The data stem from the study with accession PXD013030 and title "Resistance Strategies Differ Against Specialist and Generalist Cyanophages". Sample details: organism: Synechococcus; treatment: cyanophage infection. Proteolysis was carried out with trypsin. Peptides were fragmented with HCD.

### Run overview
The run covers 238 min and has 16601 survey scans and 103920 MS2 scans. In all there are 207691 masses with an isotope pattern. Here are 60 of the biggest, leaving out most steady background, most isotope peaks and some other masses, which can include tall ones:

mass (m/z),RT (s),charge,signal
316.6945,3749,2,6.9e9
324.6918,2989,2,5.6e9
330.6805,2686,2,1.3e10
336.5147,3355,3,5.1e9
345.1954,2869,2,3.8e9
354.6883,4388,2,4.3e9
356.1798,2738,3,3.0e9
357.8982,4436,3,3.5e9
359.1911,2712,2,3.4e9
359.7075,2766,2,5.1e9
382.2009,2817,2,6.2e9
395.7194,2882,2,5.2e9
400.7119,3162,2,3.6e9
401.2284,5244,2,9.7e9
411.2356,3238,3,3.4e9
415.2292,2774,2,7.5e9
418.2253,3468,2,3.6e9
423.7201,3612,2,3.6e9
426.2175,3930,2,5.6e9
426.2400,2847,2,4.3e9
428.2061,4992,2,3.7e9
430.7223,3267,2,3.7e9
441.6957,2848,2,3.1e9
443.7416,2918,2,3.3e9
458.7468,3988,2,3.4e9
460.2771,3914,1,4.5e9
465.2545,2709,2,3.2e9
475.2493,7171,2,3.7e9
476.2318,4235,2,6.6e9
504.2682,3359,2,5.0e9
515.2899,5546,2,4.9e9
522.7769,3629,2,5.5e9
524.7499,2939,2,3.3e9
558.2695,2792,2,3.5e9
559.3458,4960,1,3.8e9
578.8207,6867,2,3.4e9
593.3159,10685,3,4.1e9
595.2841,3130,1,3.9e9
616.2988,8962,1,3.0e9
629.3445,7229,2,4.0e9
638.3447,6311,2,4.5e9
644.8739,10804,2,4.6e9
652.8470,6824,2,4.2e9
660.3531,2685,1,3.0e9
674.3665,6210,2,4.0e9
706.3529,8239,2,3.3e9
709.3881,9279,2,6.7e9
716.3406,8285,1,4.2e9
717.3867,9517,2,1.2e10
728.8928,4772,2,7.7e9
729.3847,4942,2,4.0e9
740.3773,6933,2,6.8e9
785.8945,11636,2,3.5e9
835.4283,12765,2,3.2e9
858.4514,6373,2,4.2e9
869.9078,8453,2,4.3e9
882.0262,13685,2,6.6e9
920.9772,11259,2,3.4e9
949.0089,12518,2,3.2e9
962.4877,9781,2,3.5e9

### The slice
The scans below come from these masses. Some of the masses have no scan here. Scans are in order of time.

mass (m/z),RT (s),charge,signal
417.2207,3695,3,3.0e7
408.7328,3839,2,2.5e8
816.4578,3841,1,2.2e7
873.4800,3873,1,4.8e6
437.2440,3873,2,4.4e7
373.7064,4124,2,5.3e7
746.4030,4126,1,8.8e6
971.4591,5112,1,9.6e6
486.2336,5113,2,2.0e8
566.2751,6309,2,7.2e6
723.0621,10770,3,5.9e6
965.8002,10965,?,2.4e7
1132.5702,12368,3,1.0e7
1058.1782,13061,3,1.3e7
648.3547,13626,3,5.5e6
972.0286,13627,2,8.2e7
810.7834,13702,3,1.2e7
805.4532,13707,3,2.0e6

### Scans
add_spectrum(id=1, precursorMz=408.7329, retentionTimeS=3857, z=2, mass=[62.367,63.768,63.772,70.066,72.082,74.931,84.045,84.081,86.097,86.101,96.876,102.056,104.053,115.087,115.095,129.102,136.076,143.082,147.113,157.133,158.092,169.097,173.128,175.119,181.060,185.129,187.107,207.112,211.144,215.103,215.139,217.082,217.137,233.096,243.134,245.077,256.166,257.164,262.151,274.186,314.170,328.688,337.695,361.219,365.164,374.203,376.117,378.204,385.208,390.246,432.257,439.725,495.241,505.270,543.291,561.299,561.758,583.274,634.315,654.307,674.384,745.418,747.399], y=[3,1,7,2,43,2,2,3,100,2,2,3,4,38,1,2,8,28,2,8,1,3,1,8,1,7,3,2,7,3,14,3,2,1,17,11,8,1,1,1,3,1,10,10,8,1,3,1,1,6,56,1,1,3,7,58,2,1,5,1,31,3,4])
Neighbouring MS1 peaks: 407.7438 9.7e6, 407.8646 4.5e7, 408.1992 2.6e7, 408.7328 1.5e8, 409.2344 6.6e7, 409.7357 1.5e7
Interpretation: AALEASVR
Probability correct: 0.99
Peak labels:
V immonium: 72.082
E-H2O immonium: 84.045
L/I immonium: 86.097
E immonium: 102.056
a2: 115.087
b2: 143.082
AL-CO internal: 157.133
y1-NH3: 158.092
SV-H2O internal: 169.097
y1: 175.119
AL internal: 185.129
SV internal: 187.107
LE-CO internal: 215.139
LE internal: 243.134
b3: 256.166
y2-NH3: 257.164
y2: 274.186
ALE internal: 314.170
y6-H2O^2: 328.688
y6^2: 337.695
y3: 361.219
b4: 385.208
y4: 432.257
y5-H2O: 543.291
y5: 561.299
y6: 674.384
y7: 745.418

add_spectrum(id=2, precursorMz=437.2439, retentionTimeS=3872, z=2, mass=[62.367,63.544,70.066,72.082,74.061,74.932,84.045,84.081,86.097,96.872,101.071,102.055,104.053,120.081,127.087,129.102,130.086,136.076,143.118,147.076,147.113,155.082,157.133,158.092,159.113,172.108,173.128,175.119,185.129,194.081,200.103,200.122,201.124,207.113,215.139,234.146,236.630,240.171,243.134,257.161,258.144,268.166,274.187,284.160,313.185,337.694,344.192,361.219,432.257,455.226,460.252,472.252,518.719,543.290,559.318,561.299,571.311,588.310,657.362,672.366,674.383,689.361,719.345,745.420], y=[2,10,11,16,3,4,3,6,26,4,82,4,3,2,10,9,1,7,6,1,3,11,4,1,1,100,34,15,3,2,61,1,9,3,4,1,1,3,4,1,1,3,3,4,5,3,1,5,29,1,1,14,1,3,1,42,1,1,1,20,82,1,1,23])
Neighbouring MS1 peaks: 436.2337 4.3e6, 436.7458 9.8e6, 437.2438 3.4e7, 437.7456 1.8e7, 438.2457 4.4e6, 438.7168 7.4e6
Compared with scan 1, this peptide measures about 57.02 Da heavier. Recurring here: scan 1's y1, y2, y3, y4, y5, y6, y6^2 and y7. Shifted by that mass: scan 1's b2 to 200.103, b3 to 313.185.
Interpretation: [Carbamidomethyl]-AALEASVR
Probability correct: 0.85
Runners-up: other (prob. 0.15)
Peak labels:
V immonium: 72.082
E-H2O immonium: 84.045
L/I immonium: 86.097
a1: 101.071
E immonium: 102.055
AL-CO internal: 157.133
y1-NH3: 158.092
a2: 172.108
y1: 175.119
AL internal: 185.129
b2: 200.103
LE-CO internal: 215.139
LE internal: 243.134
y2-NH3: 257.161
ASV internal: 258.144
y2: 274.187
b3: 313.185
y6^2: 337.694
y3-NH3: 344.192
y3: 361.219
y4: 432.257
y5-H2O: 543.290
y5: 561.299
y6-NH3: 657.362
y6: 674.383
y7: 745.420

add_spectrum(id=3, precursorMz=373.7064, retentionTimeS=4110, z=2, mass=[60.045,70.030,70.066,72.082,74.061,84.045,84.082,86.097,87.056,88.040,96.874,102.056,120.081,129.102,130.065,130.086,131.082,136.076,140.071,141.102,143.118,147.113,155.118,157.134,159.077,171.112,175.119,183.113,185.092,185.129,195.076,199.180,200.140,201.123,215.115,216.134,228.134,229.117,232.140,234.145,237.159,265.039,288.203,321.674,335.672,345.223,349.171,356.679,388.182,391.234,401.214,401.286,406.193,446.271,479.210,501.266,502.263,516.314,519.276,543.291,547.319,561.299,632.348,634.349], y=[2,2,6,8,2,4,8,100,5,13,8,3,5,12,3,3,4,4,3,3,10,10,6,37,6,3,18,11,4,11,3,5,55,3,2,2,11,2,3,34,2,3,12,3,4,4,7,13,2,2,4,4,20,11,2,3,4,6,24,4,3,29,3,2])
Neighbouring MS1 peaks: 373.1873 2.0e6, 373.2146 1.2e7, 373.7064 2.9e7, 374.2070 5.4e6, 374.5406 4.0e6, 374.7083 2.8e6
Interpretation: NLLGN[Deamidated]SK
Probability correct: 0.99
Peak labels:
S immonium: 60.045
K-NH3 immonium: 84.082
L/I immonium: 86.097
a1: 87.056
y1-H2O: 129.102
y1-NH3: 130.086
LG-CO internal: 143.118
y1: 147.113
LG internal: 171.112
a2: 200.140
y2-H2O: 216.134
b2: 228.134
y2: 234.145
y3: 349.171
y4-H2O: 388.182
y4: 406.193
y5-H2O: 501.266
y5: 519.276

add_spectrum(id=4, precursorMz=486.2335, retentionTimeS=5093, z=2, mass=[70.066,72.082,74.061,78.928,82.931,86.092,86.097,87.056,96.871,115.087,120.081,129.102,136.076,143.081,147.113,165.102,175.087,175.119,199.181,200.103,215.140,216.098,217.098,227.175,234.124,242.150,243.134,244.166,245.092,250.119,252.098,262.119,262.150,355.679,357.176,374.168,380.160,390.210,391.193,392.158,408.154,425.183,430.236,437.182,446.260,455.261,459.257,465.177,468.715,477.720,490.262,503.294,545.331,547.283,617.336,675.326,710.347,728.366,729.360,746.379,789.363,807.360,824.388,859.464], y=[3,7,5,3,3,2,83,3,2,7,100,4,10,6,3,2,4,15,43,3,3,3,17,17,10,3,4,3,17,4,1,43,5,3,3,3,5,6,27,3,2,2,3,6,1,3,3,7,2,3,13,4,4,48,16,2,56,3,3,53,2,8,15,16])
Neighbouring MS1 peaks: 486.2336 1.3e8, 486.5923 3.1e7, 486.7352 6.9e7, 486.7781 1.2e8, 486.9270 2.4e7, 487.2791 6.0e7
Interpretation: FNYGVSER
Probability correct: 0.99
Peak labels:
V immonium: 72.082
N immonium: 87.056
F immonium: 120.081
Y immonium: 136.076
y1: 175.119
a2: 234.124
b2-NH3: 245.092
b2: 262.119
y6^2: 355.679
y3-NH3: 374.168
y3: 391.193
b3-NH3: 408.154
b3: 425.183
b4-NH3: 465.177
p-NH3^2: 477.720
y4: 490.262
y5: 547.283
y6: 710.347
y7-NH3: 807.360
y7: 824.388
Probable co-eluting peptide: ILENLQSR [z=2] - b2 227.175, y2 262.150, y3 390.210, y4 503.294, y5 617.336, y6 746.379, y7 859.464

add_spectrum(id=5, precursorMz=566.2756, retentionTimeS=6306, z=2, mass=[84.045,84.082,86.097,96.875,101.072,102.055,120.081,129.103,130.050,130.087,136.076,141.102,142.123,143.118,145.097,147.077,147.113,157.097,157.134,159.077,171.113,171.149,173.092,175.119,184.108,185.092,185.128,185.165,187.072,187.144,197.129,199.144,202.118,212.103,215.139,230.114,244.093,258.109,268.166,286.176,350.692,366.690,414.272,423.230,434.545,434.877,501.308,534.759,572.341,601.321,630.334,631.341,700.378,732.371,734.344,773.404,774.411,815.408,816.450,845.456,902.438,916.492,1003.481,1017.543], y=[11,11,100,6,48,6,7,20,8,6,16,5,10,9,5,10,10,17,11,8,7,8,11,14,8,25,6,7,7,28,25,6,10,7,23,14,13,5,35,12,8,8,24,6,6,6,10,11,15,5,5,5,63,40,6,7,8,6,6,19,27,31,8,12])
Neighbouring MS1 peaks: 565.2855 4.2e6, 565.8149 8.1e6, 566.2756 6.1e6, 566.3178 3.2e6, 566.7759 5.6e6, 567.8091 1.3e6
Interpretation: [Carbamidomethyl]-ATSDPEIWR
Probability correct: 0.80
Runners-up: other (prob. 0.20)
Peak labels:
E-H2O immonium: 84.045
L/I immonium: 86.097
a1: 101.072
E immonium: 102.055
y1: 175.119
a2: 202.118
b2-H2O: 212.103
b2: 230.114
y5^2: 350.692
y5: 700.378
y6: 815.408
y7: 902.438
y8: 1003.481

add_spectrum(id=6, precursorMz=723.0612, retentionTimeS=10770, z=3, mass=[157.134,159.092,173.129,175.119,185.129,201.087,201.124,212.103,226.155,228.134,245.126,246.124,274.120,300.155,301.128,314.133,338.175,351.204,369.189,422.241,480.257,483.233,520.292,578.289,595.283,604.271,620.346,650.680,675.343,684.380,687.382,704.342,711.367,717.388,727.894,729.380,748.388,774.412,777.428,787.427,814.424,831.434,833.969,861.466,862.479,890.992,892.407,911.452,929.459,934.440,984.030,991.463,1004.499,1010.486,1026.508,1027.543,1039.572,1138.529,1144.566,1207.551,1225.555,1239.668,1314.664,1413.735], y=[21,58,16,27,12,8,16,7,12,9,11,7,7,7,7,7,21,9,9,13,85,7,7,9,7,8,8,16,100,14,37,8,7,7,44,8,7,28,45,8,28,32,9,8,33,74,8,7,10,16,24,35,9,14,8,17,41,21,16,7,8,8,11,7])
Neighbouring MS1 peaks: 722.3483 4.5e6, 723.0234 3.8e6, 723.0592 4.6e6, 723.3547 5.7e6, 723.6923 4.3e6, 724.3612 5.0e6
Interpretation: LSWGGLVSGASLPKPSPVMQR
Probability correct: 0.99
Peak labels:
W immonium: 159.092
a2: 173.129
y1: 175.119
b2: 201.124
PK internal: 226.155
GGL internal: 228.134
SW-CO internal: 246.124
SW internal: 274.120
WGG internal: 301.128
b3-H2O: 369.189
b5-H2O: 483.233
y9^2: 520.292
y11^2: 620.346
y13^2: 684.380
p-NH3^3: 717.388
y14^2: 727.894
y15^2: 777.428
y7: 814.424
y16^2: 833.969
y17^2: 862.479
y18^2: 890.992
y19^2: 984.030
y20^2: 1027.543
y9: 1039.572

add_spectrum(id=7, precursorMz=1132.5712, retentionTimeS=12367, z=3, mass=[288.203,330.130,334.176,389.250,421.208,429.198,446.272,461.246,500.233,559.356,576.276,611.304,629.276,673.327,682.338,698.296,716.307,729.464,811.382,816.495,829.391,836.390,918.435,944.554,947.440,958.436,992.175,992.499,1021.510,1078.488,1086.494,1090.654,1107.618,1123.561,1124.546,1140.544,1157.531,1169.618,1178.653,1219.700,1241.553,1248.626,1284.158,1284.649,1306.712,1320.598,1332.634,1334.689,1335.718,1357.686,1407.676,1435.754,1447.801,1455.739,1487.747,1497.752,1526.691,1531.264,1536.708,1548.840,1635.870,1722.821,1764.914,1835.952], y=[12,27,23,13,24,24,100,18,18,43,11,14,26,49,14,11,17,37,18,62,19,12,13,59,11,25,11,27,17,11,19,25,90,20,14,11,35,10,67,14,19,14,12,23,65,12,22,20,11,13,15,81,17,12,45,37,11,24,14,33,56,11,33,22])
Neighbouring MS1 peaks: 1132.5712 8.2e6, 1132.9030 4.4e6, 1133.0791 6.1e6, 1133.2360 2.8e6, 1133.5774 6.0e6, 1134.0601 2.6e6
Interpretation: GYISPYFATDTERM[Oxidation]EAVLDEPYILLTDKK via the M+1 peak
Probability correct: 0.90
Peak labels:
b3: 334.176
b4: 421.208
y9: 1090.654
y10: 1219.700
y21^2: 1248.626
y22^2: 1284.158
y22^2+i: 1284.649
y23^2: 1357.686
y12: 1447.801
y25-CH4SO^2: 1455.739
y25^2: 1487.747
y26^2: 1531.264

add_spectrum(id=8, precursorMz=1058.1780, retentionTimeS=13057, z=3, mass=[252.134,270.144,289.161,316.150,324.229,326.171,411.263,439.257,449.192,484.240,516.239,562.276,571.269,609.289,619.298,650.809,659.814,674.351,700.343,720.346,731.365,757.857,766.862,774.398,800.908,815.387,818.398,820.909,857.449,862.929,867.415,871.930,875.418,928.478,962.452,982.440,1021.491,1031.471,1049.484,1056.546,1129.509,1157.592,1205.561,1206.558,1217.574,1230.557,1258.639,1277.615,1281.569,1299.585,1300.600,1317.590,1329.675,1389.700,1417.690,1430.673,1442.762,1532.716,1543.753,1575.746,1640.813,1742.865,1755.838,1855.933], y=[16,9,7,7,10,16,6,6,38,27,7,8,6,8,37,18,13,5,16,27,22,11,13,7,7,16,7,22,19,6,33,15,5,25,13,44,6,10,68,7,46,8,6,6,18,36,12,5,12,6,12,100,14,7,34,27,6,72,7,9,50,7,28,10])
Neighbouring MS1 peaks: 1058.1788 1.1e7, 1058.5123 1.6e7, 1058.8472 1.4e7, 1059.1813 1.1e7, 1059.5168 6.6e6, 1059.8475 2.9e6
Interpretation: RPC[Carbamidomethyl]FAVSGSSPATVDPLLSTFDFTGIC[Carbamidomethyl]NR
Probability correct: 0.99
Peak labels:
PAT-H2O internal: 252.134
PAT internal: 270.144
y2: 289.161
TVD internal: 316.150
PLL internal: 324.229
DPL internal: 326.171
PLLS internal: 411.263
DPLL internal: 439.257
y3: 449.192
PATVD internal: 484.240
b10-H2O^2: 516.239
y4: 562.276
b12^2: 609.289
y5: 619.298
b13-H2O^2: 650.809
b13^2: 659.814
b14-H2O^2: 700.343
y6: 720.346
b6: 731.365
b15-H2O^2: 757.857
b15^2: 766.862
b16^2: 815.387
b7: 818.398
y14^2: 820.909
b17-H2O^2: 862.929
y7: 867.415
b17^2: 871.930
b8: 875.418
b18^2: 928.478
b9: 962.452
y8: 982.440
a10: 1021.491
b10-H2O: 1031.471
b10: 1049.484
y9: 1129.509
b12: 1217.574
y10: 1230.557
b24^2: 1277.615
y11-H2O: 1299.585
b13-H2O: 1300.600
y11: 1317.590
a14: 1389.700
b14: 1417.690
y12: 1430.673
b15: 1532.716
y13: 1543.753
y14: 1640.813
b17: 1742.865
y15: 1755.838
b18: 1855.933
Probable co-eluting peptide: NLFADLLATTQAPSATATGPR [z=2] - b6 674.351, y9 857.449, y11 1056.546, y12 1157.592, y13 1258.639, y14 1329.675, y15 1442.762

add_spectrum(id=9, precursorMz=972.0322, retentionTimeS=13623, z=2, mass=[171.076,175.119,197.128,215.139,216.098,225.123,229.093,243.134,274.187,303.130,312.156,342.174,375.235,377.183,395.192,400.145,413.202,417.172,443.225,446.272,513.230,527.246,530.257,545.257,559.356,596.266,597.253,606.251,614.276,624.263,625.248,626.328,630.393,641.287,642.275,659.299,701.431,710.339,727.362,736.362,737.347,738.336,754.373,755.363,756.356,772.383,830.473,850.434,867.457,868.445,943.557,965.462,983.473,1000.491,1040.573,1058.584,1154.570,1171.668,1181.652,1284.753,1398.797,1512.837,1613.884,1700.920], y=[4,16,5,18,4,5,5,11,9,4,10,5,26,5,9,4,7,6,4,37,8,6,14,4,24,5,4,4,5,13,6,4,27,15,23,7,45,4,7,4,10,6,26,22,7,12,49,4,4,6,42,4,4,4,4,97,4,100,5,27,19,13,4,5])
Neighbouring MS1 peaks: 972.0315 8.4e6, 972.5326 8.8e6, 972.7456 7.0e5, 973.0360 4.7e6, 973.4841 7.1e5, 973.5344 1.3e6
Interpretation: ELSTNNLLDLEAALATVR
Probability correct: 0.99
Peak labels:
y1: 175.119
a2: 215.139
TN internal: 216.098
b2-H2O: 225.123
NN internal: 229.093
b2: 243.134
y2: 274.187
STN internal: 303.130
b3-H2O: 312.156
NNL internal: 342.174
y3: 375.235
b4-H2O: 413.202
STNN internal: 417.172
TNNL internal: 443.225
y4: 446.272
b5-H2O: 527.246
b5: 545.257
y5: 559.356
y6: 630.393
b6-H2O: 641.287
b6-NH3: 642.275
b6: 659.299
y7: 701.431
b7-H2O: 754.373
b7-NH3: 755.363
b7: 772.383
y8: 830.473
b8-H2O: 867.457
b8-NH3: 868.445
y9: 943.557
b9-NH3: 983.473
b9: 1000.491
y10-H2O: 1040.573
y10: 1058.584
y11: 1171.668
y12: 1284.753
y13: 1398.797
y14: 1512.837
y15: 1613.884
y16: 1700.920

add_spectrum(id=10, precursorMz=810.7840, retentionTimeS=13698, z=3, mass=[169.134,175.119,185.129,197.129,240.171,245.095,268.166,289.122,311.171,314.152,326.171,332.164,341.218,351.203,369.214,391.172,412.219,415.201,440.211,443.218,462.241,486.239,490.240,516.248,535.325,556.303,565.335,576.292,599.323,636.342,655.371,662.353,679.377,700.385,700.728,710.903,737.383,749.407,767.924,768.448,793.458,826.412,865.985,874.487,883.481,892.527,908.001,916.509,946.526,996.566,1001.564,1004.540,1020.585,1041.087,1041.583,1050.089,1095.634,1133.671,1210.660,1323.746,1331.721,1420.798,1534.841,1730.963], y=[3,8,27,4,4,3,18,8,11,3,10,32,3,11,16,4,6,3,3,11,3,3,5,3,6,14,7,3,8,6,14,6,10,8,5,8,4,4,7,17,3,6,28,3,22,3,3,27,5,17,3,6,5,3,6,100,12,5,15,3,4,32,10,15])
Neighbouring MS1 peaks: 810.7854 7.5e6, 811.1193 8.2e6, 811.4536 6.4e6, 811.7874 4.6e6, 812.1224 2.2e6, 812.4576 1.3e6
Interpretation: ALM[Oxidation]PGITPVNPLDVLDIVLMHR
Probability correct: 0.99
Peak labels:
PV-CO internal: 169.134
y1: 175.119
b2: 185.129
PV internal: 197.129
M[Oxidation]P internal: 245.095
b3-CH4SO: 268.166
PVN internal: 311.171
b3-H2O: 314.152
PLD internal: 326.171
b3: 332.164
PGIT internal: 369.214
TPVN internal: 412.219
LM[Oxidation]PG internal: 415.201
NPLD internal: 440.211
y3: 443.218
b5: 486.239
b6-CH4SO: 535.325
y4: 556.303
PGITPV internal: 565.335
b6: 599.323
y5: 655.371
y12^2: 710.903
y20^3: 749.407
y13^2: 767.924
y6: 768.448
y15^2: 865.985
y7: 883.481
y16-NH3^2: 908.001
y16^2: 916.509
y8: 996.566
y18^2: 1001.564
y19-H2O^2: 1041.087
y19-NH3^2: 1041.583
y19^2: 1050.089
y9: 1095.634
y10: 1210.660
y11: 1323.746
y12: 1420.798
y13: 1534.841
y15: 1730.963

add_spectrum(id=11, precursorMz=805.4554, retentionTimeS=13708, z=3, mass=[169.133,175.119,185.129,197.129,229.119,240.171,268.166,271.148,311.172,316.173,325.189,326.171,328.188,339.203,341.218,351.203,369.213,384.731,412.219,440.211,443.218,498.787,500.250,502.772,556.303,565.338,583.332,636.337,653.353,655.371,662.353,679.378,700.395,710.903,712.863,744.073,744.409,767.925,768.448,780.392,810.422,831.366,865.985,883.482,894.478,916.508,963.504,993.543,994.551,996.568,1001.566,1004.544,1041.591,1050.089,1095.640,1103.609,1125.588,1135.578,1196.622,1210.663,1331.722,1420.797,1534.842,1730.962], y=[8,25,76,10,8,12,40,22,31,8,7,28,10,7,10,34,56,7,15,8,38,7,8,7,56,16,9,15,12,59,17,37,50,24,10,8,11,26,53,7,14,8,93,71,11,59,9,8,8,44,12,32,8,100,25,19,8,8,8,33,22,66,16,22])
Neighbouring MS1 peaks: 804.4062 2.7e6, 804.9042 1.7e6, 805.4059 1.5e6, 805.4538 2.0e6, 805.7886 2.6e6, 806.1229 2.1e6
Relative to scan 10, this peptide measures about 15.99 Da lighter. Recurring here: that scan's y12^2, y13, y13^2, y15, y15^2, y16^2, y18^2 and y19^2. Moved by the same mass, divided by the ion's charge: that scan's b6 to 583.332, y20^3 to 744.073.
Interpretation: ALMPGITPVNPLDVLDIVLMHR
Probability correct: 0.90
Peak labels:
PV-CO internal: 169.133
y1: 175.119
b2: 185.129
PV internal: 197.129
LD internal: 229.119
PGI internal: 268.166
PVN internal: 311.172
NPL internal: 325.189
PLD internal: 326.171
y5^2: 328.188
PGIT internal: 369.213
y6^2: 384.731
TPVN internal: 412.219
NPLD internal: 440.211
y3: 443.218
y8^2: 498.787
y4: 556.303
PGITPV internal: 565.338
b6: 583.332
PVNPLD internal: 636.337
PLDVLD internal: 653.353
y5: 655.371
y19^3: 700.395
y12^2: 710.903
y20^3: 744.073
y20^3+i: 744.409
y13^2: 767.925
y6: 768.448
y15^2: 865.985
y7: 883.482
y16^2: 916.508
y8: 996.568
y18^2: 1001.566
y19^2: 1050.089
y9: 1095.640
y10: 1210.663
y12: 1420.797
y13: 1534.842
y15: 1730.962

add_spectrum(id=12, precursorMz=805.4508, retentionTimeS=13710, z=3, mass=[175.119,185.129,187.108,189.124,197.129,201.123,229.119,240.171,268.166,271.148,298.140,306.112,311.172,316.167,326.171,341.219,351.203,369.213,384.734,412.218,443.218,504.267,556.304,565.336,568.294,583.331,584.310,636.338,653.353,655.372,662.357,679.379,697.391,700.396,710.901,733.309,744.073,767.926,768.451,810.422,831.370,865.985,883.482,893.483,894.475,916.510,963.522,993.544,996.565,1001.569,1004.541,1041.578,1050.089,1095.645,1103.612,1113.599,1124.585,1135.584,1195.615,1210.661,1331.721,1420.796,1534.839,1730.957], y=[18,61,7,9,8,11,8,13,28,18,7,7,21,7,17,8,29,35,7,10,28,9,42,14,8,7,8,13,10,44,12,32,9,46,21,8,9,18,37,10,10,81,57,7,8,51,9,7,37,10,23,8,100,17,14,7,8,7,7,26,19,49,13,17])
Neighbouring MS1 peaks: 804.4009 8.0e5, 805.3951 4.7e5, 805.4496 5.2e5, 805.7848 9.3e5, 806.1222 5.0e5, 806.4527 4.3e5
The same precursor as scan 11 and at about the same time. The peaks in common include scan 11's y13^2, y15, y15^2, y16^2, y18^2, y19^2, y19^3 and y20^3.
Interpretation: ALMPGITPVNPLDVLDIVLMHR
Probability correct: 0.99
Peak labels:
y1: 175.119
b2: 185.129
PV internal: 197.129
LD-CO internal: 201.123
LD internal: 229.119
PGI internal: 268.166
PVN internal: 311.172
b3: 316.167
PLD internal: 326.171
PGIT internal: 369.213
y6^2: 384.734
TPVN internal: 412.218
y3: 443.218
y4: 556.304
PGITPV internal: 565.336
b6: 583.331
PVNPLD internal: 636.338
PLDVLD internal: 653.353
y5: 655.372
y19^3: 700.396
y12^2: 710.901
y20^3: 744.073
y13^2: 767.926
y6: 768.451
y15^2: 865.985
y7: 883.482
y16^2: 916.510
y8: 996.565
y18^2: 1001.569
y19-NH3^2: 1041.578
y19^2: 1050.089
y9: 1095.645
y10: 1210.661
y12: 1420.796
y13: 1534.839
y15: 1730.957

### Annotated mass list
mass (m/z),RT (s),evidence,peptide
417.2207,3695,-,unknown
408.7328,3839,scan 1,AALEASVR
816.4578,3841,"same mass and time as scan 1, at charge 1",AALEASVR
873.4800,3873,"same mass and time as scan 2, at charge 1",[Carbamidomethyl]-AALEASVR
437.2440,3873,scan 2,[Carbamidomethyl]-AALEASVR
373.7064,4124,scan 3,NLLGN[Deamidated]SK
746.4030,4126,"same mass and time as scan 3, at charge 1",NLLGN[Deamidated]SK
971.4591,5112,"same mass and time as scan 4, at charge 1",FNYGVSER
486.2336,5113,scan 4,FNYGVSER
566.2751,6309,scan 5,[Carbamidomethyl]-ATSDPEIWR (uncertain)
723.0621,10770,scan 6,LSWGGLVSGASLPKPSPVMQR
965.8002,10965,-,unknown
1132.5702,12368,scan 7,GYISPYFATDTERM[Oxidation]EAVLDEPYILLTDKK via the M+1 peak
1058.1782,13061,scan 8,RPC[Carbamidomethyl]FAVSGSSPATVDPLLSTFDFTGIC[Carbamidomethyl]NR
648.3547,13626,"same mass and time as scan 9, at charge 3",ELSTNNLLDLEAALATVR
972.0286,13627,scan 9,ELSTNNLLDLEAALATVR
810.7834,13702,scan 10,ALM[Oxidation]PGITPVNPLDVLDIVLMHR
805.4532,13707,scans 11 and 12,ALMPGITPVNPLDVLDIVLMHR